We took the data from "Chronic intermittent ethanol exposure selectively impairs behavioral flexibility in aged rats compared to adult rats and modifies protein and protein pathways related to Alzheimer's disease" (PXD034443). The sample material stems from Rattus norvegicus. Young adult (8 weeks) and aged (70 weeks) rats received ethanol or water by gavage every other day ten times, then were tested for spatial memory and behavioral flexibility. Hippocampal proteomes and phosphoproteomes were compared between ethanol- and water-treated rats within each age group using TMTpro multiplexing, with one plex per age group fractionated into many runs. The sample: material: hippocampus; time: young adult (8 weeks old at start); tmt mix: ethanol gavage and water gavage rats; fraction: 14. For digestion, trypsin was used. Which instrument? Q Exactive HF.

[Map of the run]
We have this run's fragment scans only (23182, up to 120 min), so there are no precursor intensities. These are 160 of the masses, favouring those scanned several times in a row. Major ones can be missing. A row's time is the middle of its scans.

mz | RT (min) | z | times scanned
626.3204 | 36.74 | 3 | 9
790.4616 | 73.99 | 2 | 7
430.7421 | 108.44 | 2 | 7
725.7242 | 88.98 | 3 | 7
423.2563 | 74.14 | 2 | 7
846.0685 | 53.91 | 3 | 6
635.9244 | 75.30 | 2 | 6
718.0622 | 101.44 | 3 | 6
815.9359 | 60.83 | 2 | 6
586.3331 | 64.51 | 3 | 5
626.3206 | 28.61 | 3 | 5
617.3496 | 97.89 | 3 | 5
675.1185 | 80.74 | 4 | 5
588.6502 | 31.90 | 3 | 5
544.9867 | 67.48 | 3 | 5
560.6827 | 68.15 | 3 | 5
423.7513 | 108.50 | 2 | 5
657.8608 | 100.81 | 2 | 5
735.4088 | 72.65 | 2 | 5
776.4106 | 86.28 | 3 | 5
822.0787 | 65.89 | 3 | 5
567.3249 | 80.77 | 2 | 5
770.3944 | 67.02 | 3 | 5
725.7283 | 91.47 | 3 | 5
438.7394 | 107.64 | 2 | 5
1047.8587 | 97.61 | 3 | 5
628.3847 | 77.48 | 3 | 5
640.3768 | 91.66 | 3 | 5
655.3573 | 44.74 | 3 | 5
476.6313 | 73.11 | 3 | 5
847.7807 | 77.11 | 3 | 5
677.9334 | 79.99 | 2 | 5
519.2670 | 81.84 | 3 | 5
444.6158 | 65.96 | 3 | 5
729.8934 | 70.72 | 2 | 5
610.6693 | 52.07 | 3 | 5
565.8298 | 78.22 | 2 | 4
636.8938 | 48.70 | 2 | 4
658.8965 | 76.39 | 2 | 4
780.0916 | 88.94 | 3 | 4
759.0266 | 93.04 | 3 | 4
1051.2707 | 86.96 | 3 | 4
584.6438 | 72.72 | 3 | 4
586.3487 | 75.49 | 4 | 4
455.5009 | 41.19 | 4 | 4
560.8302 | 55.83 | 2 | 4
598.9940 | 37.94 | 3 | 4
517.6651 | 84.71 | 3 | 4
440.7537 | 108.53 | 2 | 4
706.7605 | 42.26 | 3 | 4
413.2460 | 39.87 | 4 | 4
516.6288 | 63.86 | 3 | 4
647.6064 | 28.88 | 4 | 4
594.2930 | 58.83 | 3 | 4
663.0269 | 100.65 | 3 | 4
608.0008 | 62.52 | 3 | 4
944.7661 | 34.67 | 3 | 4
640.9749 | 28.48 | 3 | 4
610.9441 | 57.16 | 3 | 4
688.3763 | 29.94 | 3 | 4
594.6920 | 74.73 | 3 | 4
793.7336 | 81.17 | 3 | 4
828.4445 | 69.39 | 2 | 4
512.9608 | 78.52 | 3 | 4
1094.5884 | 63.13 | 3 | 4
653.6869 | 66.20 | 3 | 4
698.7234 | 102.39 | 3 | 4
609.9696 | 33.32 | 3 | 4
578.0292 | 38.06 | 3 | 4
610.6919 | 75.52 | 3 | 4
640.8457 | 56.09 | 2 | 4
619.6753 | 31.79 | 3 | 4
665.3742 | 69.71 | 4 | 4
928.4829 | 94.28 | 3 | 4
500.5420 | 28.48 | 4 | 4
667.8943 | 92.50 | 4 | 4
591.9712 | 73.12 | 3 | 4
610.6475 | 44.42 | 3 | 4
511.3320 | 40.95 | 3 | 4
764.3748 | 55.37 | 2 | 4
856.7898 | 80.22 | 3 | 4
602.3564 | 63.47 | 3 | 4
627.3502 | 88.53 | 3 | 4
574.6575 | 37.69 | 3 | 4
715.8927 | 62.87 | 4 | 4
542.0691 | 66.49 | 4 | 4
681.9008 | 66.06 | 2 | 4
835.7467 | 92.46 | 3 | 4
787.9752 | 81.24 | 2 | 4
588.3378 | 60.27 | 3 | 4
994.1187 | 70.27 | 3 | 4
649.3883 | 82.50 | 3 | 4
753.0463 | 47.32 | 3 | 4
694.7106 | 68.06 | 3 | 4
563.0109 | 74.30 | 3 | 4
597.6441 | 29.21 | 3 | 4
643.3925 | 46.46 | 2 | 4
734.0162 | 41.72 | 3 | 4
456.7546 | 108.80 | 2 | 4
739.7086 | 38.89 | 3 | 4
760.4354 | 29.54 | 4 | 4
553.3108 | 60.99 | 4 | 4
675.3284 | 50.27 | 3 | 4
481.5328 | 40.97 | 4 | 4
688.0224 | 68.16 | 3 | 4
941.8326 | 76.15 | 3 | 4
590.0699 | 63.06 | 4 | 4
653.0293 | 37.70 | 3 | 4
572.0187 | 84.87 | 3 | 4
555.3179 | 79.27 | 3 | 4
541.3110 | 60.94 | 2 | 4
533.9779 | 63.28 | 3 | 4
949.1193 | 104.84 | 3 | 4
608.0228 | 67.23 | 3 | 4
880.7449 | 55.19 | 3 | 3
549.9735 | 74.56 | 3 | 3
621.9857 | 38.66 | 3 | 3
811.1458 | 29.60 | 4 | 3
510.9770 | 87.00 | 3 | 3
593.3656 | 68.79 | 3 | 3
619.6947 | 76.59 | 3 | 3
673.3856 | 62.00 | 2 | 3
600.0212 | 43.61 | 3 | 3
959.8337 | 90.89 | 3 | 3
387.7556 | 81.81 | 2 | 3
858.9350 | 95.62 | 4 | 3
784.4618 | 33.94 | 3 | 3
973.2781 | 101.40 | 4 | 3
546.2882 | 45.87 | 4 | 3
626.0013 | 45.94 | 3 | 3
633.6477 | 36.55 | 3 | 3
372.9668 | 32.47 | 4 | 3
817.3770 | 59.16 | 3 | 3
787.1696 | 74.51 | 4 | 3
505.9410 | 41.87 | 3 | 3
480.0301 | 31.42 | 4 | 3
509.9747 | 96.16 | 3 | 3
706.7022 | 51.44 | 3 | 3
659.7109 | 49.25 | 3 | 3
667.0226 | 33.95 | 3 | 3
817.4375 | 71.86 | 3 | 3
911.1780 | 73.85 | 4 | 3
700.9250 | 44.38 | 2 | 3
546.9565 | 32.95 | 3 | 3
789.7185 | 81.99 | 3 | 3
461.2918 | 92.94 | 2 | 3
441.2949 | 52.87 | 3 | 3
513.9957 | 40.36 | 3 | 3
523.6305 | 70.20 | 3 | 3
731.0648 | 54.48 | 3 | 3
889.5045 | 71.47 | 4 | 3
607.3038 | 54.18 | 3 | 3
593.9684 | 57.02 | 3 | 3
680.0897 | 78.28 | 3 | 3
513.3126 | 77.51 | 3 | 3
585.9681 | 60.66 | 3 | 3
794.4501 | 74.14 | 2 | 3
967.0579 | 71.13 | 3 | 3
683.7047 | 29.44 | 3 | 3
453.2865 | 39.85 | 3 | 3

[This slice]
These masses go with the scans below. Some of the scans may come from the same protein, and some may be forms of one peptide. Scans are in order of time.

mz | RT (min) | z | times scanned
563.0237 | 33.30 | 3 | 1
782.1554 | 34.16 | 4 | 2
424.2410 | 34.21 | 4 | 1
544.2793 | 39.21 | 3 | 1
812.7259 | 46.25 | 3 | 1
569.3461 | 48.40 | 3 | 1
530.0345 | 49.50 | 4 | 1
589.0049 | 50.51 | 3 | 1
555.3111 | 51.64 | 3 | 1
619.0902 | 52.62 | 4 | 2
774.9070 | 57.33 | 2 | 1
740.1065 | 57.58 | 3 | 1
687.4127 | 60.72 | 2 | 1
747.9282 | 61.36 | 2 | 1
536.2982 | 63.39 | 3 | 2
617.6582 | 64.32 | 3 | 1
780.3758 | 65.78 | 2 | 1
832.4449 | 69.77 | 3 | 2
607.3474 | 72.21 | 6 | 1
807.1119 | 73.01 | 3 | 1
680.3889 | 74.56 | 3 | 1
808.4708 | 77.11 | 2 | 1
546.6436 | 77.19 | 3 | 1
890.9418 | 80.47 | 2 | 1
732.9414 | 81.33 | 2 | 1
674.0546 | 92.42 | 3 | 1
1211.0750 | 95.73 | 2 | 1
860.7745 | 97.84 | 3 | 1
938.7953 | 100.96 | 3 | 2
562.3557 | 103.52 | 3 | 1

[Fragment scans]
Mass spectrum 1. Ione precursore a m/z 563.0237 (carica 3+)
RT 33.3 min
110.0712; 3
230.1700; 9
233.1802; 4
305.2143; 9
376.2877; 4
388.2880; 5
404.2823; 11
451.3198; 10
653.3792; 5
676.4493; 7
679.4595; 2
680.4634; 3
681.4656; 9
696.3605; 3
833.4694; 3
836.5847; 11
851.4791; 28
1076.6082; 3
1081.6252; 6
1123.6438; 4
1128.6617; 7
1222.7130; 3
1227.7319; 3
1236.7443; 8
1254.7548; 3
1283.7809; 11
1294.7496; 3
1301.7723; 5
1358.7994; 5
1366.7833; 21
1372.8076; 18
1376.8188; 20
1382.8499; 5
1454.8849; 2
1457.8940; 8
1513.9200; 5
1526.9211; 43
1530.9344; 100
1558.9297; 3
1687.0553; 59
Matched peaks: 305.2143 is tag ion, 376.2877 is a1, 404.2823 is b1, 451.3198 is y1, 653.3792 is y3, 833.4694 is y5-H2O, 836.5847 is b2, 851.4791 is y5, 1236.7443 is b6, 1283.7809 is y6, 1687.0553 is p
Best hit: [TMTpro]-VK[TMTpro]PTSDK[TMTpro] (prob. 0.98)

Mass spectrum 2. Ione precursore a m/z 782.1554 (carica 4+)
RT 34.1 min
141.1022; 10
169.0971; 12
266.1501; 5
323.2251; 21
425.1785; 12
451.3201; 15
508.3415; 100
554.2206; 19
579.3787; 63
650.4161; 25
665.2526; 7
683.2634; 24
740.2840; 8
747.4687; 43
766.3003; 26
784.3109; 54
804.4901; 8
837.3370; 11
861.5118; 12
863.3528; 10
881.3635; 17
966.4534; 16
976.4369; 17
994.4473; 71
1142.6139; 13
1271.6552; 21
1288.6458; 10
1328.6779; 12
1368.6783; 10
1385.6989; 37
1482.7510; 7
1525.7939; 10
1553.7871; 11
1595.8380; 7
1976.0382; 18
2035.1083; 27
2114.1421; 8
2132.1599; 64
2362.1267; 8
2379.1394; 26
Matched peaks: 266.1501 is int. PPA, 451.3201 is y1, 508.3415 is y2, 579.3787 is y3, 650.4161 is y4, 747.4687 is y5, 804.4901 is y6, 861.5118 is y7, 2362.1267 is b20-NH3, 2379.1394 is b20
Best hit: [TMTpro]-TEGHEETPLPPAQSQTQEGGPAAGK[TMTpro] (prob. 0.90)

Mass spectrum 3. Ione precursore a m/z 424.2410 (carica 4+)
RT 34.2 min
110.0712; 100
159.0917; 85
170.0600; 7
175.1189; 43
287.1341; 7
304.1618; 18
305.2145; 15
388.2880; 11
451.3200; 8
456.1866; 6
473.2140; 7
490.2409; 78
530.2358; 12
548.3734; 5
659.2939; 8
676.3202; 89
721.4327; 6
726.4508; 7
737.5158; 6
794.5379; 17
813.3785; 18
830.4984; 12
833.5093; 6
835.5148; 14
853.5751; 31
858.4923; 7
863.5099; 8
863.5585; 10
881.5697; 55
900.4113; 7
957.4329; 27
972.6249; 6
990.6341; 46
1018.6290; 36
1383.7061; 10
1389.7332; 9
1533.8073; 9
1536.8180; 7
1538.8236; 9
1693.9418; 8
Matched peaks: 110.0712 is imm. H, 159.0917 is imm. W, 175.1189 is y1, 287.1341 is y2-NH3, 304.1618 is y2, 305.2145 is tag ion, 473.2140 is y3-NH3, 490.2409 is y3, 659.2939 is y4-NH3, 676.3202 is y4, 737.5158 is b1, 794.5379 is b2, 813.3785 is y5, 853.5751 is a3, 863.5585 is b3-H2O, 881.5697 is b3, 900.4113 is y6, 957.4329 is y7, 990.6341 is a4, 1018.6290 is b4, 1693.9418 is p
Best hit: [TMTpro]-K[TMTpro]GSHWWER (prob. 0.99)

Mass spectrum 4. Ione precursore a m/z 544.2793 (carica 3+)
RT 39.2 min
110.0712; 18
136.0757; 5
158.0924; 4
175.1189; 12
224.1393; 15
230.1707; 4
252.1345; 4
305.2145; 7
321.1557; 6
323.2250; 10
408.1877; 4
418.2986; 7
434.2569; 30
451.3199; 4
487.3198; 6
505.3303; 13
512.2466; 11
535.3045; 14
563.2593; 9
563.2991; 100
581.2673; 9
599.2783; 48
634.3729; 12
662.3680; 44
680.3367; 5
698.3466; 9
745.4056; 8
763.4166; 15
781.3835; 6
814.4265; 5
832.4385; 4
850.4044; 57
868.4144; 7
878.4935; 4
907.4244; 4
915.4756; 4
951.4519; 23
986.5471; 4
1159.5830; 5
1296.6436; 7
Matched peaks: 136.0757 is imm. Y, 158.0924 is y1-NH3, 175.1189 is y1, 305.2145 is tag ion, 321.1557 is y2-NH3, 408.1877 is y3-NH3, 434.2569 is b1, 512.2466 is y4, 535.3045 is a2, 563.2991 is b2, 581.2673 is y5-H2O, 599.2783 is y5, 634.3729 is a3, 662.3680 is b3, 680.3367 is y6-H2O, 698.3466 is y6, 745.4056 is b4-H2O, 763.4166 is b4, 781.3835 is y7-H2O, 814.4265 is b5-H2O, 832.4385 is b5, 850.4044 is y8-H2O, 868.4144 is y8, 915.4756 is b6-H2O, 951.4519 is y9-H2O
Best hit: [TMTpro]-EEVTS[Dehydrated]TVSSSYR (prob. 0.65); [TMTpro]-EEVTST[Dehydrated]VSSSYR (prob. 0.25)

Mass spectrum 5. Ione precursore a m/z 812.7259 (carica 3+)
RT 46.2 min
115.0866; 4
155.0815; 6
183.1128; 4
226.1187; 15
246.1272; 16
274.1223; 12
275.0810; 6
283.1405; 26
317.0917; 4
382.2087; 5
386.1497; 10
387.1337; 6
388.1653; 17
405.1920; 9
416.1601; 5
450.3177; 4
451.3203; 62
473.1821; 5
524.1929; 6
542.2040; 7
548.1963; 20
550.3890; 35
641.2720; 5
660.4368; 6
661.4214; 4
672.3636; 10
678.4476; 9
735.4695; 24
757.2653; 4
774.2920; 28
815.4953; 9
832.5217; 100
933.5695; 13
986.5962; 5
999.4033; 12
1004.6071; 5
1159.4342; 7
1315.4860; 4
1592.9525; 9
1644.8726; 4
Matched peaks: 155.0815 is int. PG, 226.1187 is int. PQ, 246.1272 is a2, 274.1223 is b2, 275.0810 is int. NC[Carbamidomethyl], 283.1405 is int. PGQ, 382.2087 is int. PGQV, 386.1497 is int. PQC[Carbamidomethyl], 387.1337 is int. C[Carbamidomethyl]PE, 388.1653 is b3, 451.3203 is y1, 473.1821 is int. PQC[Carbamidomethyl]S, 548.1963 is b4, 550.3890 is y2, 660.4368 is y3-H2O, 661.4214 is y3-NH3, 678.4476 is y3, 735.4695 is y4, 757.2653 is b6-NH3, 774.2920 is b6, 815.4953 is y5-NH3, 832.5217 is y5, 933.5695 is y6, 986.5962 is y7-H2O, 999.4033 is b8, 1004.6071 is y7, 1159.4342 is b9, 1315.4860 is b11-H2O, 1644.8726 is y13-H2O
Best hit: C[Carbamidomethyl]LNC[Carbamidomethyl]PEPQC[Carbamidomethyl]SSVATPGQVK[TMTpro] (prob. 0.99)

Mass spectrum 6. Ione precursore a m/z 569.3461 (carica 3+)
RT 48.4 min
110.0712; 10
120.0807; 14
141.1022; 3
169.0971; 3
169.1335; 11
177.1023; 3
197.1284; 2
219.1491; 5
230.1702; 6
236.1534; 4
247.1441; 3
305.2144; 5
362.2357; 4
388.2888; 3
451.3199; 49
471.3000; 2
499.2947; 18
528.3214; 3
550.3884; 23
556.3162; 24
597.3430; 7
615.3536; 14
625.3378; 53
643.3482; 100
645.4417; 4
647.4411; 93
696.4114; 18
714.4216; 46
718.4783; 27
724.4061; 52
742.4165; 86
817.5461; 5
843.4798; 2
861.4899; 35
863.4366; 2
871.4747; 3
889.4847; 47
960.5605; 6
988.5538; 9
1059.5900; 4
Matched peaks: 110.0712 is imm. H, 120.0807 is imm. F, 141.1022 is int. AP-CO, 169.0971 is int. AP, 169.1335 is int. PV-CO, 197.1284 is int. PV, 219.1491 is int. VF-CO, 247.1441 is int. VF, 305.2144 is tag ion, 362.2357 is b1, 451.3199 is y1, 471.3000 is a2, 499.2947 is b2, 528.3214 is a3, 550.3884 is y2, 556.3162 is b3, 615.3536 is a4, 625.3378 is b4-H2O, 643.3482 is b4, 647.4411 is y3, 714.4216 is a5, 718.4783 is y4, 724.4061 is b5-H2O, 742.4165 is b5, 817.5461 is y5, 861.4899 is a6, 871.4747 is b6-H2O, 889.4847 is b6, 960.5605 is a7, 988.5538 is b7, 1059.5900 is b8
Best hit: [TMTpro]-GHGSVFVAPVK[TMTpro] (prob. 0.99)

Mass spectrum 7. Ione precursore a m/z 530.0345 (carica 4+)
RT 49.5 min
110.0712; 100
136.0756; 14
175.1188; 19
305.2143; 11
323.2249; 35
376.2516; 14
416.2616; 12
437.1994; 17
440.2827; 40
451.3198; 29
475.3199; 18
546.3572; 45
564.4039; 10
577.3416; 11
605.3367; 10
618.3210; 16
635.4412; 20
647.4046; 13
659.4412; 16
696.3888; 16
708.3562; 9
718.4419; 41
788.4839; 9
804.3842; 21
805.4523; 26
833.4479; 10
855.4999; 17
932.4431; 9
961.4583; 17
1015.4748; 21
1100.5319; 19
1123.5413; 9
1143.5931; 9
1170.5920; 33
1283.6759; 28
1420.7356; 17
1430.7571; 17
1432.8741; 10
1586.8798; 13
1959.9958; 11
Matched peaks: 175.1188 is y1, 305.2143 is tag ion, 376.2516 is b1, 416.2616 is y4, 475.3199 is b2, 546.3572 is b3, 618.3210 is y6, 659.4412 is b4, 788.4839 is b5, 804.3842 is y8, 932.4431 is y9, 1100.5319 is y11
Best hit: [TMTpro]-AVAIETQPAQGESDAVAR (prob. 0.99)

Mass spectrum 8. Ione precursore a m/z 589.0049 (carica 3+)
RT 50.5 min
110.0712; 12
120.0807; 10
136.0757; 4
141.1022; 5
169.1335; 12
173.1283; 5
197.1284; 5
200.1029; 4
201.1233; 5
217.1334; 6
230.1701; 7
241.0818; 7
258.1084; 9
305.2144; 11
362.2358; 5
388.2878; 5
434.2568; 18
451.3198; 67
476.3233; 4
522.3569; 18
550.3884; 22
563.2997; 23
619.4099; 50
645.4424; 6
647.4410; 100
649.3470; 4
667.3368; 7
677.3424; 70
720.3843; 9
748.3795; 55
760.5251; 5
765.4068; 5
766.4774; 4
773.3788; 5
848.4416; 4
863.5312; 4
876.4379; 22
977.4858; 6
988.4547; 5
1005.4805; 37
Matched peaks: 169.1335 is int. PV-CO, 197.1284 is int. PV, 200.1029 is int. AQ, 258.1084 is int. QE, 305.2144 is tag ion, 434.2568 is b1, 451.3198 is y1, 550.3884 is y2, 563.2997 is b2, 647.4410 is y3, 649.3470 is a3, 677.3424 is b3, 720.3843 is a4, 748.3795 is b4, 760.5251 is y4, 848.4416 is a5, 876.4379 is b5, 977.4858 is a6, 988.4547 is b6-NH3, 1005.4805 is b6
Best hit: [TMTpro]-EENAQELPVK[TMTpro] (prob. 0.99)

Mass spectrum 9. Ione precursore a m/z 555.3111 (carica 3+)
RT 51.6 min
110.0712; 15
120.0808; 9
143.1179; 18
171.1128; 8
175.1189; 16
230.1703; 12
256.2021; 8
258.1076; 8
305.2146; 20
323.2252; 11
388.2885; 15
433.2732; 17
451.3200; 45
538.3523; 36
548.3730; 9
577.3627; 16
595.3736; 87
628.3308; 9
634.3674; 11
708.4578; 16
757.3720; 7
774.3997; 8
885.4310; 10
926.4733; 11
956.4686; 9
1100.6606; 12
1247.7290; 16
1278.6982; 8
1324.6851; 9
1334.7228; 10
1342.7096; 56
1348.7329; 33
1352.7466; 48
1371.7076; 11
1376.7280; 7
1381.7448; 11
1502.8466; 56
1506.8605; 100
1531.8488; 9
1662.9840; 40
Matched peaks: 143.1179 is a2, 171.1128 is b2, 258.1076 is int. GAE, 305.2146 is tag ion, 451.3200 is y1, 538.3523 is y2, 577.3627 is y3-H2O, 595.3736 is y3, 628.3308 is b7, 708.4578 is y4, 757.3720 is b8, 885.4310 is b9, 956.4686 is b10, 1376.7280 is y11-H2O
Best hit: LGVTGAEEQALGSK[TMTpro] (prob. 0.99)

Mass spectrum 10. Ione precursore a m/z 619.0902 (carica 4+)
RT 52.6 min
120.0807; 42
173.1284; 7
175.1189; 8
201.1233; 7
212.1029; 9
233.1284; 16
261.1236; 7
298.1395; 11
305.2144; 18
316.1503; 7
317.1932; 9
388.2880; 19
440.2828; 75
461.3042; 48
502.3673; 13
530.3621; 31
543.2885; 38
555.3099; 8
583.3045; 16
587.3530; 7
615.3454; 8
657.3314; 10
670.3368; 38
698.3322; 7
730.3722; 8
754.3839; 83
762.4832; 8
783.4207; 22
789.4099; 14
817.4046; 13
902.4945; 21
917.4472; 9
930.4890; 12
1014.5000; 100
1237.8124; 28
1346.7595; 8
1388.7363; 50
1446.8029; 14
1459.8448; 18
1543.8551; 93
Matched peaks: 120.0807 is imm. F, 175.1189 is y1, 212.1029 is int. PN, 233.1284 is int. PY-CO, 261.1236 is int. PY, 298.1395 is int. PEA, 305.2144 is tag ion, 317.1932 is y3, 502.3673 is int. PK[TMTpro]-CO, 530.3621 is int. PK[TMTpro], 543.2885 is y5, 657.3314 is y6, 754.3839 is y7, 783.4207 is b4, 902.4945 is a5, 917.4472 is y8, 930.4890 is b5, 1014.5000 is y9, 1446.8029 is y10, 1459.8448 is b7, 1543.8551 is y11
Best hit: [TMTpro]-LSDYFPK[TMTpro]PYPNPEAAR (prob. 0.99)

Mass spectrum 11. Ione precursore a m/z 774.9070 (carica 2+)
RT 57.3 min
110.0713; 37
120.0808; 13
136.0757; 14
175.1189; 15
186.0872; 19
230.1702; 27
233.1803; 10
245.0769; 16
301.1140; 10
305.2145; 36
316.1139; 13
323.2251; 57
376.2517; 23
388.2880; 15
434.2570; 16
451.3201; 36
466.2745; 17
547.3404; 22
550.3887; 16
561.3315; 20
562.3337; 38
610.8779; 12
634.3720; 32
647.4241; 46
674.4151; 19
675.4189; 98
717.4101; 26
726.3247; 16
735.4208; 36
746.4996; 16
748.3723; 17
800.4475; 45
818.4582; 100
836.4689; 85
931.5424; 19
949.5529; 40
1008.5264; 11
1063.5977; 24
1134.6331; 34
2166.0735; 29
Matched peaks: no ion series assigned
Best hit: unknown

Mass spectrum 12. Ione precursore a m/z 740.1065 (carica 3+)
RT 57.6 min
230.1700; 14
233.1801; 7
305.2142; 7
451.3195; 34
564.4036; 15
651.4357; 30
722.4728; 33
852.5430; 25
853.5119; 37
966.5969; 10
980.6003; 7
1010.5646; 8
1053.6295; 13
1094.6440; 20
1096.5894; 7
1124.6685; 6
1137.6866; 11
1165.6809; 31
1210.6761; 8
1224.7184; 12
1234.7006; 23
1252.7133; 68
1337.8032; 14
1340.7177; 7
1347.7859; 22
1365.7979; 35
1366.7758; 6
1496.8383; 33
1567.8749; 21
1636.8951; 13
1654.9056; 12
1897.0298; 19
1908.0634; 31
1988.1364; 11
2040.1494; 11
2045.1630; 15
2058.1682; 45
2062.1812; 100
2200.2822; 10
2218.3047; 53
Matched peaks: 305.2142 is tag ion, 451.3195 is y1, 564.4036 is y2, 651.4357 is y3, 722.4728 is y4, 852.5430 is b2, 853.5119 is y5, 966.5969 is y6, 980.6003 is b3, 1053.6295 is y7, 1094.6440 is b4, 1124.6685 is y8, 1137.6866 is a5, 1165.6809 is b5, 1224.7184 is a6, 1234.7006 is b6-H2O, 1252.7133 is b6, 1337.8032 is a7, 1347.7859 is b7-H2O, 1365.7979 is b7, 1366.7758 is y10, 1496.8383 is b8, 1567.8749 is b9, 1636.8951 is b10-H2O, 1654.9056 is b10, 2218.3047 is p
Best hit: [TMTpro]-K[TMTpro]DQNASIMASLK[TMTpro] (prob. 0.99)

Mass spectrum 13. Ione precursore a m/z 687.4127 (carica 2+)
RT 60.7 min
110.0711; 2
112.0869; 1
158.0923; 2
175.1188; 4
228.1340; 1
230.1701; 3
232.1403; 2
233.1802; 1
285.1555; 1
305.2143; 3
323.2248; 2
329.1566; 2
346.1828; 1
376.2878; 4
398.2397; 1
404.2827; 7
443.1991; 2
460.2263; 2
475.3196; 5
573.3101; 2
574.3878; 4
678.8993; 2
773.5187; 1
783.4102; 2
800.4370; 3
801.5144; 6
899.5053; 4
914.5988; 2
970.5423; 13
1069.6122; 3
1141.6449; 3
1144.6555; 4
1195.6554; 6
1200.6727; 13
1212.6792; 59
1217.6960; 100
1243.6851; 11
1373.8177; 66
Matched peaks: 112.0869 is imm. R-NH3, 158.0923 is y1-NH3, 175.1188 is y1, 232.1403 is y2, 305.2143 is tag ion, 329.1566 is y3-NH3, 346.1828 is y3, 376.2878 is a1, 404.2827 is b1, 443.1991 is y4-NH3, 460.2263 is y4, 475.3196 is b2, 573.3101 is y5, 574.3878 is b3, 678.8993 is p-NH3(2+), 773.5187 is a5, 783.4102 is y7-NH3, 800.4370 is y7, 801.5144 is b5, 899.5053 is y8, 914.5988 is b6, 970.5423 is y9, 1373.8177 is p
Best hit: [TMTpro]-VAVNILNNGR (prob. 0.99)

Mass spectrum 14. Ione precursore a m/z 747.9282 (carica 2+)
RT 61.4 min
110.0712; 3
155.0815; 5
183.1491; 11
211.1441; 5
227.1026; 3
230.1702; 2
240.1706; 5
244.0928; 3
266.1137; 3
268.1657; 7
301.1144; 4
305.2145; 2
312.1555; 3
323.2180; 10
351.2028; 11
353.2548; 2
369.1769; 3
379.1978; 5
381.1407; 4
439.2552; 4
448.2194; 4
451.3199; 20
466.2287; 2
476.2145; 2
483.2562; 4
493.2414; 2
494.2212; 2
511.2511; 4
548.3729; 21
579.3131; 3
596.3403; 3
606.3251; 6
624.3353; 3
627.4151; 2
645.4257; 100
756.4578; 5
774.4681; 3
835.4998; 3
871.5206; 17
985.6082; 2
Matched peaks: 155.0815 is int. GP, 183.1491 is int. PI-CO, 211.1441 is int. PI, 227.1026 is int. PE, 244.0928 is b2, 268.1657 is int. GPI, 301.1144 is b3, 305.2145 is tag ion, 381.1407 is b4-NH3, 451.3199 is y1, 483.2562 is a5, 493.2414 is b5-H2O, 494.2212 is b5-NH3, 511.2511 is b5, 548.3729 is y2, 596.3403 is a6, 606.3251 is b6-H2O, 624.3353 is b6, 627.4151 is y3-H2O, 645.4257 is y3, 756.4578 is y4-H2O, 774.4681 is y4, 871.5206 is y5
Best hit: DQGPILPEPPK[TMTpro] (prob. 0.99)

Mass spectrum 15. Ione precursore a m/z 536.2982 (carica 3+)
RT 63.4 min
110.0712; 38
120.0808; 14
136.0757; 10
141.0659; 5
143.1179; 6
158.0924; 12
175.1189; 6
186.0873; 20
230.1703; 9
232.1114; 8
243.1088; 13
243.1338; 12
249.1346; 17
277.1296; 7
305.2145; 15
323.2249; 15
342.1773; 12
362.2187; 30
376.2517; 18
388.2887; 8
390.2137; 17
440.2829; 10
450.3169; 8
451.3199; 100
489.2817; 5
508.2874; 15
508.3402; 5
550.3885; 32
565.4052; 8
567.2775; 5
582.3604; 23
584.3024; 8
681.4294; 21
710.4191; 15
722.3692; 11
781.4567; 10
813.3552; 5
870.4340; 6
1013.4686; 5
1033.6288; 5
Matched peaks: 158.0924 is a2, 186.0873 is b2, 243.1088 is b3, 305.2145 is tag ion, 342.1773 is b4, 451.3199 is y1, 550.3885 is y2, 567.2775 is b6-NH3, 584.3024 is b6, 710.4191 is y3, 781.4567 is y4
Best hit: NAGVIELEAC[Carbamidomethyl]VK[TMTpro] (prob. 0.99)

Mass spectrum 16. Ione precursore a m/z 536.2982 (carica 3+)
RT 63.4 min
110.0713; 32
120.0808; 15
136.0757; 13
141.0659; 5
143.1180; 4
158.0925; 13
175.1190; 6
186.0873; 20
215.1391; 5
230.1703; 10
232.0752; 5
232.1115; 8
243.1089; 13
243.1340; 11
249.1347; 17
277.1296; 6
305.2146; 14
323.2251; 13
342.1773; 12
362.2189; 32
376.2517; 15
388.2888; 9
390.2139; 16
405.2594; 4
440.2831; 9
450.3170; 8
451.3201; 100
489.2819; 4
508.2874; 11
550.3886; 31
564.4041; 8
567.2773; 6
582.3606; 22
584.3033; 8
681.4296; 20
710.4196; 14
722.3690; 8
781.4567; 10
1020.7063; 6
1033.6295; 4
Same precursor as scan 15 and at about the same time. The peaks in common include that scan's b2, b3, b4, b6, y1, y2, y3 and y4.
Matched peaks: 158.0925 is a2, 186.0873 is b2, 215.1391 is int. IE-CO, 232.0752 is int. AC[Carbamidomethyl], 243.1089 is b3, 243.1340 is int. IE, 305.2146 is tag ion, 342.1773 is b4, 451.3201 is y1, 550.3886 is y2, 567.2773 is b6-NH3, 584.3033 is b6, 710.4196 is y3, 781.4567 is y4
Best hit: NAGVIELEAC[Carbamidomethyl]VK[TMTpro] (prob. 0.99)

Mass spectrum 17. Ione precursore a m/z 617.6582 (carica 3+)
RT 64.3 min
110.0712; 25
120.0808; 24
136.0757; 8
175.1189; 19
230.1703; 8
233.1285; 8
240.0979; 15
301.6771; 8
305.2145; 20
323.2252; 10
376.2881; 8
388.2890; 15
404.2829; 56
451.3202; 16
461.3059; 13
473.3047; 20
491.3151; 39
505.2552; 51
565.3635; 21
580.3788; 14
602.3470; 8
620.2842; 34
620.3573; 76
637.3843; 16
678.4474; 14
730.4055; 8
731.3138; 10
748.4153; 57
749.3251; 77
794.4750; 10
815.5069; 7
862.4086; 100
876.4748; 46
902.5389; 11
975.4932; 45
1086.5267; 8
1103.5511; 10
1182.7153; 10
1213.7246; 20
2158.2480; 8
Matched peaks: 175.1189 is y1, 305.2145 is tag ion, 376.2881 is a1, 404.2829 is b1, 473.3047 is b2-H2O, 491.3151 is b2, 505.2552 is y4, 602.3470 is b3-H2O, 620.2842 is y5, 620.3573 is b3, 730.4055 is b4-H2O, 731.3138 is y6-H2O, 748.4153 is b4, 749.3251 is y6, 862.4086 is y7, 876.4748 is b5, 975.4932 is y8, 1086.5267 is y9-NH3, 1103.5511 is y9
Best hit: [TMTpro]-VSEQQLLEDC[Carbamidomethyl]GIR (prob. 0.99)

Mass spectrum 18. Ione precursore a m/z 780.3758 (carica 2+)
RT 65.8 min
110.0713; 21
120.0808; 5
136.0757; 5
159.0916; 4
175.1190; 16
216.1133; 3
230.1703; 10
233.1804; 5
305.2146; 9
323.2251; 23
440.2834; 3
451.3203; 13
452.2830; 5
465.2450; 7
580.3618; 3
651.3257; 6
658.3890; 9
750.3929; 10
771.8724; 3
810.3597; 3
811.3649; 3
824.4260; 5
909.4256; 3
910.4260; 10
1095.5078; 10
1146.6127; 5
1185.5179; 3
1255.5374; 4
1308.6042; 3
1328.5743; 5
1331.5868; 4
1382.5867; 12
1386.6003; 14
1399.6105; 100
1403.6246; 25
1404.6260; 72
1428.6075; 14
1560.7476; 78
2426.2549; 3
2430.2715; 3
Matched peaks: 159.0916 is imm. W, 175.1190 is y1, 305.2146 is tag ion, 465.2450 is b1, 651.3257 is b2, 750.3929 is b3, 810.3597 is y7, 811.3649 is y7+i, 909.4256 is y8, 910.4260 is b4, 1095.5078 is y9, 1185.5179 is b7
Best hit: [TMTpro]-C[Carbamidomethyl]WVC[Carbamidomethyl]MGSLSR (prob. 0.90)

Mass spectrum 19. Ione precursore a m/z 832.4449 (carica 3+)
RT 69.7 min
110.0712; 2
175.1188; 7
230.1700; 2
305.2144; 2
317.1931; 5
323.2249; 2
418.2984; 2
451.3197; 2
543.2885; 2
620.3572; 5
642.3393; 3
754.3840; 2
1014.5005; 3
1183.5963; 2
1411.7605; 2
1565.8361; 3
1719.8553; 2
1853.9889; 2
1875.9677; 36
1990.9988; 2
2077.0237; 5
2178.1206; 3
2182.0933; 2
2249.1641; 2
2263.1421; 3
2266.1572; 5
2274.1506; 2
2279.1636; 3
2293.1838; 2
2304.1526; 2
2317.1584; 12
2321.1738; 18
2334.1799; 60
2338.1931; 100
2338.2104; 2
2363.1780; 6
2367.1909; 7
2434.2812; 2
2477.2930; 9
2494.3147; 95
Matched peaks: 175.1188 is y1, 305.2144 is tag ion, 317.1931 is y3, 418.2984 is b1, 543.2885 is y5, 642.3393 is b3, 754.3840 is y7, 1014.5005 is y9, 1853.9889 is y13, 1990.9988 is y14
Best hit: [TMTpro]-LSDYFPK[TMTpro]PYPNPEAAR and a sodium ion in place of a proton (+21.982 Da), position not fixed by the fragments (prob. 0.40)

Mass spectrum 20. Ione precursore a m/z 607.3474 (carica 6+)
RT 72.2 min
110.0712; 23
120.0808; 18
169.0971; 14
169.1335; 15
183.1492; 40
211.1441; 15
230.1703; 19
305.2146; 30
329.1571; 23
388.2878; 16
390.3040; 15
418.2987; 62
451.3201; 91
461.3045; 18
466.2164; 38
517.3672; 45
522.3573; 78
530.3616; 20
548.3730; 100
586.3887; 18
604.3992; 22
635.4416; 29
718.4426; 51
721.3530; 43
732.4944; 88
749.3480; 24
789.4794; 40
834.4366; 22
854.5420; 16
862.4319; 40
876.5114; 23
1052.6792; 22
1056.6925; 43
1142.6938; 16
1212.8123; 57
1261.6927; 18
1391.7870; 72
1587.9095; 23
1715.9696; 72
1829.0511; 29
Matched peaks: 110.0712 is imm. H, 305.2146 is tag ion, 329.1571 is b3, 451.3201 is y1, 466.2164 is b4, 530.3616 is y2-H2O, 548.3730 is y2, 721.3530 is a6, 749.3480 is b6, 834.4366 is a7, 854.5420 is int. PK[TMTpro]PVQ, 862.4319 is b7, 1142.6938 is y8, 1391.7870 is b9, 1587.9095 is b11, 1715.9696 is b12, 1829.0511 is b13
Best hit: RGDHPWIPK[TMTpro]PVQIPATSQPSPPVLGMPK[TMTpro] (prob. 0.90)

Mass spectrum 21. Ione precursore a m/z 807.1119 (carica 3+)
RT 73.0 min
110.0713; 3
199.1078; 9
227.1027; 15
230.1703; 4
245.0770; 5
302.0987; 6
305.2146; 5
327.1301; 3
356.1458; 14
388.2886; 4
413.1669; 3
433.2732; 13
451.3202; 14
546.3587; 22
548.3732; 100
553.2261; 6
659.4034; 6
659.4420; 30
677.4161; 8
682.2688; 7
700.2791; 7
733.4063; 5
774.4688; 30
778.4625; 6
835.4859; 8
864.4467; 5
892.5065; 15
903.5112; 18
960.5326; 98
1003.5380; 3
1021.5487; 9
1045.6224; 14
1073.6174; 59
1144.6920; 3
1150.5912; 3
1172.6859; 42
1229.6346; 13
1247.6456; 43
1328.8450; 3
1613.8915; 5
Matched peaks: 199.1078 is int. PE-CO, 227.1027 is int. PE, 245.0770 is int. DE, 302.0987 is int. DEG, 305.2146 is tag ion, 356.1458 is int. PEE, 413.1669 is int. PEEG, 433.2732 is b1, 451.3202 is y1, 546.3587 is b2, 548.3732 is y2, 659.4034 is y3-H2O, 659.4420 is b3, 677.4161 is y3, 774.4688 is b4, 778.4625 is y4, 835.4859 is y5, 892.5065 is y6, 903.5112 is b5, 960.5326 is b6, 1003.5380 is y7-H2O, 1021.5487 is y7, 1045.6224 is a7, 1073.6174 is b7, 1144.6920 is a8, 1150.5912 is y8, 1172.6859 is b8, 1229.6346 is y9-H2O, 1247.6456 is y9
Best hit: [TMTpro]-QLIDEGIVPEEGGTEPK[TMTpro] (prob. 0.99)

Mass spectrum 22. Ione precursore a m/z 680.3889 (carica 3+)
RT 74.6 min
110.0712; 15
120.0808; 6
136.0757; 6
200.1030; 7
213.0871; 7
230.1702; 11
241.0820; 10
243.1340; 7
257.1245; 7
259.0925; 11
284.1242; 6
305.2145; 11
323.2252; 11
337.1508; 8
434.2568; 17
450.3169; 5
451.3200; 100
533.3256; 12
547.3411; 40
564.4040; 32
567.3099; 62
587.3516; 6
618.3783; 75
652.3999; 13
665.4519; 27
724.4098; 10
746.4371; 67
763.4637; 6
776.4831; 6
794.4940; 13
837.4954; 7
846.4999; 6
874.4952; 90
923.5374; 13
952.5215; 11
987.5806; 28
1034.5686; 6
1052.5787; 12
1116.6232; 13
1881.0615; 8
Matched peaks: 200.1030 is int. AQ, 241.0820 is int. EE-H2O, 243.1340 is int. IE, 257.1245 is int. QQ, 259.0925 is int. EE, 305.2145 is tag ion, 434.2568 is b1, 451.3200 is y1, 547.3411 is b2, 564.4040 is y2, 618.3783 is b3, 665.4519 is y3, 746.4371 is b4, 776.4831 is y4-H2O, 794.4940 is y4, 846.4999 is a5, 874.4952 is b5, 923.5374 is y5, 987.5806 is b6, 1034.5686 is y6-H2O, 1052.5787 is y6, 1116.6232 is b7
Best hit: [TMTpro]-ELAQQIEEETIK[TMTpro] (prob. 0.99)

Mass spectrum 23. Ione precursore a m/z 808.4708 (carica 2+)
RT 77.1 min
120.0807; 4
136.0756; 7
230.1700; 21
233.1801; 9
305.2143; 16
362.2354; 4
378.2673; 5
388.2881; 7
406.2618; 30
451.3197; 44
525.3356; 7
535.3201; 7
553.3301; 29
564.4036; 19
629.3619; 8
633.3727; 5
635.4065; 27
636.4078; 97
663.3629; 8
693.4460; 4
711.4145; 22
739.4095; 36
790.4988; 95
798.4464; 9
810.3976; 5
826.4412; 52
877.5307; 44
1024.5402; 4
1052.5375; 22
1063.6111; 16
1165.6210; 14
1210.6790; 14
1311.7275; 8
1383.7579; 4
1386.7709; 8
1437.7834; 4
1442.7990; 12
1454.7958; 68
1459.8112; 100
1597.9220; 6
Matched peaks: 120.0807 is imm. F, 305.2143 is tag ion, 378.2673 is a1, 406.2618 is b1, 451.3197 is y1, 525.3356 is a2, 535.3201 is b2-H2O, 553.3301 is b2, 564.4036 is y2, 693.4460 is y3, 711.4145 is a3, 739.4095 is b3, 790.4988 is y4, 798.4464 is a4, 826.4412 is b4, 877.5307 is y5, 1024.5402 is a6, 1052.5375 is b6, 1063.6111 is y6, 1165.6210 is b7, 1210.6790 is y7
Best hit: [TMTpro]-TFWSPELK[TMTpro] (prob. 0.99)

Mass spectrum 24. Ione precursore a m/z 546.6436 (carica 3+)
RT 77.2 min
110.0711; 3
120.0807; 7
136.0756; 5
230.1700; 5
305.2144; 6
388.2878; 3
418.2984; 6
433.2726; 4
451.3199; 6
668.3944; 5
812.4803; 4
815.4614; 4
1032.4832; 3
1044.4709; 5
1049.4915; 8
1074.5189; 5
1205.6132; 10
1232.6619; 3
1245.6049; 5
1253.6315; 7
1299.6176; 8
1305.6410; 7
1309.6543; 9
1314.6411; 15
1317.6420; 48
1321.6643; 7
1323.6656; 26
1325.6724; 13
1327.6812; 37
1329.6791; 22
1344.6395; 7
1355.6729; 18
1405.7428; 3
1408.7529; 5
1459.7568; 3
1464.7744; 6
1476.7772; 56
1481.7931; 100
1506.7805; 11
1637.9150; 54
Matched peaks: 120.0807 is imm. F, 305.2144 is tag ion, 451.3199 is y1, 812.4803 is y4, 1074.5189 is b6, 1232.6619 is y7, 1637.9150 is p
Best hit: [TMTpro]-TFWSPELK[TMTpro] with a sodium ion in place of a proton (+21.982 Da) (unlocalised) (prob. 0.40)

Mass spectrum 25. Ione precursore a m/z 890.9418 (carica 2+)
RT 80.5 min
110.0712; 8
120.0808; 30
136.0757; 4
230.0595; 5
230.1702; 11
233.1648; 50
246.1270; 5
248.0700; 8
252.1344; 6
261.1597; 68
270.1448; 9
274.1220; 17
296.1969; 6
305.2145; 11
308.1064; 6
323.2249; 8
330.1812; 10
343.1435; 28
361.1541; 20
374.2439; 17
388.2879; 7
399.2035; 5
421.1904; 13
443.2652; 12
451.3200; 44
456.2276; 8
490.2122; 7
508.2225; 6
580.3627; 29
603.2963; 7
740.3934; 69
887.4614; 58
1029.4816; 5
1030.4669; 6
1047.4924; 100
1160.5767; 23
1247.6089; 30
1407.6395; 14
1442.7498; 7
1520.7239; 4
Matched peaks: 120.0808 is imm. F, 230.0595 is int. C[Carbamidomethyl]S-H2O, 233.1648 is a2, 246.1270 is int. LC[Carbamidomethyl]-CO, 248.0700 is int. C[Carbamidomethyl]S, 261.1597 is b2, 274.1220 is int. LC[Carbamidomethyl], 305.2145 is tag ion, 308.1064 is int. C[Carbamidomethyl]F, 343.1435 is int. LC[Carbamidomethyl]S-H2O, 361.1541 is int. LC[Carbamidomethyl]S, 374.2439 is b3, 421.1904 is int. FLC[Carbamidomethyl], 451.3200 is y1, 508.2225 is int. FLC[Carbamidomethyl]S, 580.3627 is y2, 603.2963 is b5-H2O, 740.3934 is y3, 887.4614 is y4, 1029.4816 is y5-H2O, 1030.4669 is y5-NH3, 1047.4924 is y5, 1160.5767 is y6, 1247.6089 is y7, 1407.6395 is y8, 1520.7239 is y9
Best hit: LFLC[Carbamidomethyl]SIC[Carbamidomethyl]FC[Carbamidomethyl]EK[TMTpro] (prob. 0.99)

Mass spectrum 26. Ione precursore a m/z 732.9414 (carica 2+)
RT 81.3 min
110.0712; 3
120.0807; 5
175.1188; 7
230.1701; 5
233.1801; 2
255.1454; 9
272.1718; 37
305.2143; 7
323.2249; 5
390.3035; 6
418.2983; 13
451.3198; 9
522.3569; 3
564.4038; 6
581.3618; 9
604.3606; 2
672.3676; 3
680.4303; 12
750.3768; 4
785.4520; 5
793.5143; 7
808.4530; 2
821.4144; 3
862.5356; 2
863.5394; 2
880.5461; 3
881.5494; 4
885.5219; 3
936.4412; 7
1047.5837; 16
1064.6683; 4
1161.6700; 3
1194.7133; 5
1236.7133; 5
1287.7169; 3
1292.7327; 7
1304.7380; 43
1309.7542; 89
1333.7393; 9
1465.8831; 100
Matched peaks: 175.1188 is y1, 255.1454 is y2-NH3, 272.1718 is y2, 305.2143 is tag ion, 390.3035 is a1, 418.2983 is b1, 581.3618 is b2, 672.3676 is y6, 680.4303 is b3, 785.4520 is y7, 793.5143 is b4, 862.5356 is b5-H2O, 880.5461 is b5, 881.5494 is b5+i, 1047.5837 is y9, 1064.6683 is b7
Best hit: [TMTpro]-IYVISLAEPR (prob. 0.99)

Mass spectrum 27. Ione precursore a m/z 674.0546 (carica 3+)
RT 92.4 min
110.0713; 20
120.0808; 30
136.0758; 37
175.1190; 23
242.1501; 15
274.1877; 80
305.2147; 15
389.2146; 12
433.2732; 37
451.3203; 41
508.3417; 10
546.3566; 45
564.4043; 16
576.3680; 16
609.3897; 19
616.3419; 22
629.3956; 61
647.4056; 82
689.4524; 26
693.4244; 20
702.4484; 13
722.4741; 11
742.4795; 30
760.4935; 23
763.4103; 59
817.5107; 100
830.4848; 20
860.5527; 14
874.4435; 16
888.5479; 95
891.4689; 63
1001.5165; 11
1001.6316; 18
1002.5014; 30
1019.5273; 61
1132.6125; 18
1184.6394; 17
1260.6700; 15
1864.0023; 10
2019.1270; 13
Matched peaks: 120.0808 is imm. F, 175.1190 is y1, 242.1501 is int. LQ, 274.1877 is y2, 305.2147 is tag ion, 389.2146 is y3, 433.2732 is b1, 546.3566 is b2, 616.3419 is y5, 629.3956 is b3-H2O, 647.4056 is b3, 742.4795 is b4-H2O, 760.4935 is b4, 763.4103 is y6, 817.5107 is b5, 860.5527 is a6, 874.4435 is y7-NH3, 888.5479 is b6, 891.4689 is y7, 1001.5165 is y8-H2O, 1001.6316 is b7, 1002.5014 is y8-NH3, 1019.5273 is y8, 1132.6125 is y9, 1260.6700 is y11
Best hit: [TMTpro]-QLTLGALQQFNLDVR (prob. 0.99)

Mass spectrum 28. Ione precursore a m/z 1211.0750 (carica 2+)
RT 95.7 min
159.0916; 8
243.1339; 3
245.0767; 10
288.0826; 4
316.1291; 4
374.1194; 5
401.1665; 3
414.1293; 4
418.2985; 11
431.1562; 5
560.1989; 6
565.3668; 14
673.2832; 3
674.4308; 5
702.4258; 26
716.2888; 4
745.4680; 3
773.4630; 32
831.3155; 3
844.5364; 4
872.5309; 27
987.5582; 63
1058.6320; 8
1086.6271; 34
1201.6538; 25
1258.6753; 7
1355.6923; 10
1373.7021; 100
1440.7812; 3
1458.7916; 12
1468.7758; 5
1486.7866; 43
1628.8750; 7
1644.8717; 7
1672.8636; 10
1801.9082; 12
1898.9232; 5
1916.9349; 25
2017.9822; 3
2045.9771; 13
Matched peaks: 159.0916 is imm. W, 243.1339 is int. EI, 245.0767 is y2-H2O, 288.0826 is int. N[Deamidated]GD, 316.1291 is int. WE, 374.1194 is int. EDE, 401.1665 is int. N[Deamidated]GDI, 418.2985 is b1, 431.1562 is int. WED, 560.1989 is int. WEDE, 565.3668 is b2, 674.4308 is a3, 702.4258 is b3, 745.4680 is a4, 773.4630 is b4, 844.5364 is a5, 872.5309 is b5, 987.5582 is b6, 1058.6320 is a7, 1086.6271 is b7, 1201.6538 is b8, 1258.6753 is b9, 1355.6923 is b10-H2O, 1373.7021 is b10, 1458.7916 is a11, 1468.7758 is b11-H2O, 1486.7866 is b11, 1644.8717 is a12, 1672.8636 is b12, 1801.9082 is b13, 1898.9232 is b14-H2O, 1916.9349 is b14, 2017.9822 is a15, 2045.9771 is b15
Best hit: [TMTpro]-LFHAVDVN[Deamidated]GDIWEDEIED (prob. 0.99)

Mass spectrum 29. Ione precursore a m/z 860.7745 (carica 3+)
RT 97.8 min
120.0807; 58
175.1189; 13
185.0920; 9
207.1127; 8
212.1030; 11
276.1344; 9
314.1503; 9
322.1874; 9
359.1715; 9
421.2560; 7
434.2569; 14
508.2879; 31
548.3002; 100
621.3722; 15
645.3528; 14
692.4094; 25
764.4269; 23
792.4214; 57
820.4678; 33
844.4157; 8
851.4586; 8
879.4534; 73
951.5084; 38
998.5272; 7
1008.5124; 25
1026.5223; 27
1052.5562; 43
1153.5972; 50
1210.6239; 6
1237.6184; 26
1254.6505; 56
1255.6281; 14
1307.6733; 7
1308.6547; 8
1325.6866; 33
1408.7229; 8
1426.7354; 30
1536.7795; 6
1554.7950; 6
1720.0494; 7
Matched peaks: 120.0807 is imm. F, 175.1189 is y1, 212.1030 is int. NP, 276.1344 is int. FQ, 322.1874 is y2, 359.1715 is int. NPF, 421.2560 is y3, 434.2569 is b1, 508.2879 is y4, 548.3002 is b2, 621.3722 is y5, 645.3528 is b3, 692.4094 is y6, 764.4269 is a4, 792.4214 is b4, 820.4678 is y7, 851.4586 is a5, 879.4534 is b5, 951.5084 is y8, 998.5272 is a6, 1008.5124 is b6-H2O, 1026.5223 is b6, 1052.5562 is y9, 1153.5972 is y10, 1237.6184 is b8-H2O, 1254.6505 is y11, 1255.6281 is b8, 1307.6733 is y12-H2O, 1308.6547 is b9-H2O, 1325.6866 is y12, 1408.7229 is y13-H2O, 1426.7354 is y13, 1536.7795 is y14-H2O, 1554.7950 is y14
Best hit: [TMTpro]-ENPFSFQTATTTMQAISVFR (prob. 0.99)

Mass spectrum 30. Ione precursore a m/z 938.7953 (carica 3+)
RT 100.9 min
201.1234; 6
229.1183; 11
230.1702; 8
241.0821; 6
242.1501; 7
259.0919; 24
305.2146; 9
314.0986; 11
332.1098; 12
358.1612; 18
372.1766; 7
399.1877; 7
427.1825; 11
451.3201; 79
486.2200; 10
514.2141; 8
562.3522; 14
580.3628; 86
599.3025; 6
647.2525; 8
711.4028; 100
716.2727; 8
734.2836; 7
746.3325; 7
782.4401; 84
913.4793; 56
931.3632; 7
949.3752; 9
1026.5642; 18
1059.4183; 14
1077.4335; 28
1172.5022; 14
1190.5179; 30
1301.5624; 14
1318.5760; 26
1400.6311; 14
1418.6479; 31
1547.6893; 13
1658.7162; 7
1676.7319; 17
Matched peaks: 201.1234 is int. SL, 229.1183 is int. VE, 241.0821 is int. EE-H2O, 242.1501 is int. QL, 259.0919 is int. EE, 305.2146 is tag ion, 314.0986 is b3-H2O, 332.1098 is b3, 358.1612 is int. VEE, 372.1766 is int. EEL, 427.1825 is b4-H2O, 451.3201 is y1, 486.2200 is int. QVEE, 514.2141 is b5-H2O, 562.3522 is y2-H2O, 580.3628 is y2, 647.2525 is b6, 711.4028 is y3, 716.2727 is b7-H2O, 734.2836 is b7, 782.4401 is y4, 913.4793 is y5, 931.3632 is b9-H2O, 949.3752 is b9, 1026.5642 is y6, 1059.4183 is b10-H2O, 1077.4335 is b10, 1172.5022 is b11-H2O, 1190.5179 is b11, 1318.5760 is b12, 1658.7162 is b15-NH3
Best hit: EDSLSDSSQQLQVEELLMAMEK[TMTpro] (prob. 0.99)

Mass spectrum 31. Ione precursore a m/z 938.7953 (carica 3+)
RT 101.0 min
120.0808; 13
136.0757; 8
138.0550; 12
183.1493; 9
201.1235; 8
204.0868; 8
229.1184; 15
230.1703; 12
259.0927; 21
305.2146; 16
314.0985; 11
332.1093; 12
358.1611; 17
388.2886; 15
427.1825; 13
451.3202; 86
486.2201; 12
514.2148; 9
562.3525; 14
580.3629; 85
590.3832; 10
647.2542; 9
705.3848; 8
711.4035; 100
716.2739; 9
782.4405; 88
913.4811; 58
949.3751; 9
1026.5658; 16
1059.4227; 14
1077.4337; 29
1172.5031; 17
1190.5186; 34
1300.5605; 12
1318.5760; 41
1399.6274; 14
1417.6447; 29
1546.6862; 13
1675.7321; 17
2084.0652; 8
The same precursor as scan 30 and at about the same time. Recurring here: scan 30's b11, b12, y1, y2, y3, y4, y5 and y6.
Matched peaks: 201.1235 is int. SL, 229.1184 is int. VE, 259.0927 is int. EE, 305.2146 is tag ion, 314.0985 is b3-H2O, 332.1093 is b3, 358.1611 is int. VEE, 427.1825 is b4-H2O, 451.3202 is y1, 486.2201 is int. QVEE, 514.2148 is b5-H2O, 562.3525 is y2-H2O, 580.3629 is y2, 647.2542 is b6, 711.4035 is y3, 716.2739 is b7-H2O, 782.4405 is y4, 913.4811 is y5, 949.3751 is b9, 1026.5658 is y6, 1059.4227 is b10-H2O, 1077.4337 is b10, 1172.5031 is b11-H2O, 1190.5186 is b11, 1300.5605 is b12-H2O, 1318.5760 is b12, 1399.6274 is b13-H2O, 1417.6447 is b13, 1546.6862 is b14, 1675.7321 is b15
Best hit: EDSLSDSSQQLQVEELLMAMEK[TMTpro] (prob. 0.99)

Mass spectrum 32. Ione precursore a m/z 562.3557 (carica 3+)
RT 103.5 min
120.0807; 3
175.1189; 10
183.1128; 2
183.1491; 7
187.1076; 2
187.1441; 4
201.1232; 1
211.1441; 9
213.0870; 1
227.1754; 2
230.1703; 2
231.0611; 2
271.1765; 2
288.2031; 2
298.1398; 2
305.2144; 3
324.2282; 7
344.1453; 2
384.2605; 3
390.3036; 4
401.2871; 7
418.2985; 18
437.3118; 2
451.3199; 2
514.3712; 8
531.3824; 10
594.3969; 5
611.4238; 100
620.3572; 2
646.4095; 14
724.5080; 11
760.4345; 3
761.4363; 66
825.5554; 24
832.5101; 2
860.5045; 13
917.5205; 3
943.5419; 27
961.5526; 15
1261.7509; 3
Matched peaks: 175.1189 is y1, 183.1128 is int. VT-H2O, 183.1491 is int. IP-CO, 201.1232 is int. VT, 211.1441 is int. IP, 227.1754 is int. LL, 231.0611 is int. DD, 271.1765 is y2-NH3, 288.2031 is y2, 305.2144 is tag ion, 324.2282 is int. IPL, 344.1453 is int. LDD, 384.2605 is y3-NH3, 390.3036 is a1, 401.2871 is y3, 418.2985 is b1, 437.3118 is int. IPLL, 514.3712 is y4, 531.3824 is b2, 594.3969 is y5-NH3, 611.4238 is y5, 646.4095 is b3, 724.5080 is y6, 761.4363 is b4, 825.5554 is y7, 832.5101 is a5, 860.5045 is b5, 943.5419 is b6-H2O, 961.5526 is b6
Best hit: [TMTpro]-ILDDVTIPLLLR (prob. 0.99)

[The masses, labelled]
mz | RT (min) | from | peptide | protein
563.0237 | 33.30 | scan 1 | [TMTpro]-VK[TMTpro]PTSDK[TMTpro] | Map6
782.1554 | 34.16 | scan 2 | [TMTpro]-TEGHEETPLPPAQSQTQEGGPAAGK[TMTpro] | Map6
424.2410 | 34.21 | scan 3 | [TMTpro]-K[TMTpro]GSHWWER | Hacd3
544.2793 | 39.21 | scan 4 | [TMTpro]-EEVTS[Dehydrated]TVSSSYR (site uncertain) | Map6
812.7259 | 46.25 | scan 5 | C[Carbamidomethyl]LNC[Carbamidomethyl]PEPQC[Carbamidomethyl]SSVATPGQVK[TMTpro] | Rnf14
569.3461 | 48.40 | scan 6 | [TMTpro]-GHGSVFVAPVK[TMTpro] | Map6
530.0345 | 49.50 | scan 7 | [TMTpro]-AVAIETQPAQGESDAVAR | Map6
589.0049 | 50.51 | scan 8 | [TMTpro]-EENAQELPVK[TMTpro] | Slk
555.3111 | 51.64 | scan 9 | LGVTGAEEQALGSK[TMTpro] | Slk
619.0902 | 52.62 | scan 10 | [TMTpro]-LSDYFPK[TMTpro]PYPNPEAAR | Cyc1
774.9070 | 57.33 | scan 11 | unlabelled | -
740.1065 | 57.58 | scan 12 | [TMTpro]-K[TMTpro]DQNASIMASLK[TMTpro] | Map6
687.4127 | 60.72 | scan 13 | [TMTpro]-VAVNILNNGR | Acadvl
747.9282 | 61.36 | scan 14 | DQGPILPEPPK[TMTpro] | Map6
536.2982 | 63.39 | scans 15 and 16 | NAGVIELEAC[Carbamidomethyl]VK[TMTpro] | Trappc9
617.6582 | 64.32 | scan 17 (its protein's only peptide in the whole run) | [TMTpro]-VSEQQLLEDC[Carbamidomethyl]GIR | Sarm1 (rests on one peptide)
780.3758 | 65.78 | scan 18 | [TMTpro]-C[Carbamidomethyl]WVC[Carbamidomethyl]MGSLSR | Rnf14
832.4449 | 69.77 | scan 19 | [TMTpro]-LSDYFPK[TMTpro]PYPNPEAAR plus a sodium ion in place of a proton (+21.982 Da), site not determined (only a guess) | Cyc1, if the peptide is right
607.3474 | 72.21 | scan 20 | RGDHPWIPK[TMTpro]PVQIPATSQPSPPVLGMPK[TMTpro] | Map6
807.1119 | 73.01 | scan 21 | [TMTpro]-QLIDEGIVPEEGGTEPK[TMTpro] | Zc3hc1
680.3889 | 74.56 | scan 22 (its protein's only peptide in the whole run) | [TMTpro]-ELAQQIEEETIK[TMTpro] | Ddx23 (rests on one peptide)
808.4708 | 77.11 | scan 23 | [TMTpro]-TFWSPELK[TMTpro] | Erc1 (or a close relative)
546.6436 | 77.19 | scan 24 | [TMTpro]-TFWSPELK[TMTpro] plus a sodium ion in place of a proton (+21.982 Da), site not determined (only a guess) | Erc1 (or a close relative), if the peptide is right
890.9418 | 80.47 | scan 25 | LFLC[Carbamidomethyl]SIC[Carbamidomethyl]FC[Carbamidomethyl]EK[TMTpro] | Rnf14
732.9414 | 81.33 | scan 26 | [TMTpro]-IYVISLAEPR | Dars1
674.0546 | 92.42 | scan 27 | [TMTpro]-QLTLGALQQFNLDVR | Exoc6b
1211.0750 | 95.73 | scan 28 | [TMTpro]-LFHAVDVN[Deamidated]GDIWEDEIED | Rnf14
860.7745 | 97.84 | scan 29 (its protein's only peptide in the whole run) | [TMTpro]-ENPFSFQTATTTMQAISVFR | Nsmf (rests on one peptide)
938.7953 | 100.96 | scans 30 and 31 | EDSLSDSSQQLQVEELLMAMEK[TMTpro] | Erc1
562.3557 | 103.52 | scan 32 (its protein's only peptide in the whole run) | [TMTpro]-ILDDVTIPLLLR | Usp35 (rests on one peptide)

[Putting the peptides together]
- Scans 1, 2, 4, 6, 7, 12, 14 and 20: 8 peptides of Microtubule-associated protein 6 (Map6, Q63560). These scans cover residues 60-77, 166-193, 340-364, 466-477, 617-623, 790-801, 831-841 and 864-874 of its 952 residues.
- Scans 5, 18, 25 and 28: 4 peptides of E3 ubiquitin-protein ligase RNF14 (Rnf14, A6J3G1). These scans cover residues 222-232, 267-285, 435-444 and 462-479 of its 479 residues.
- Scans 8 and 9: 2 peptides of STE20-like serine/threonine-protein kinase (Slk, O08815). These scans cover residues 656-669 and 681-690 of its 1206 residues.
- Scans 23, 30 and 31: 2 peptides of ELKS/Rab6-interacting/CAST family member 1 (Erc1, Q811U3). These scans cover residues 188-195 and 794-815 of its 948 residues. 1 of the peptides could also come from a close relative. Scan 24 may belong here too.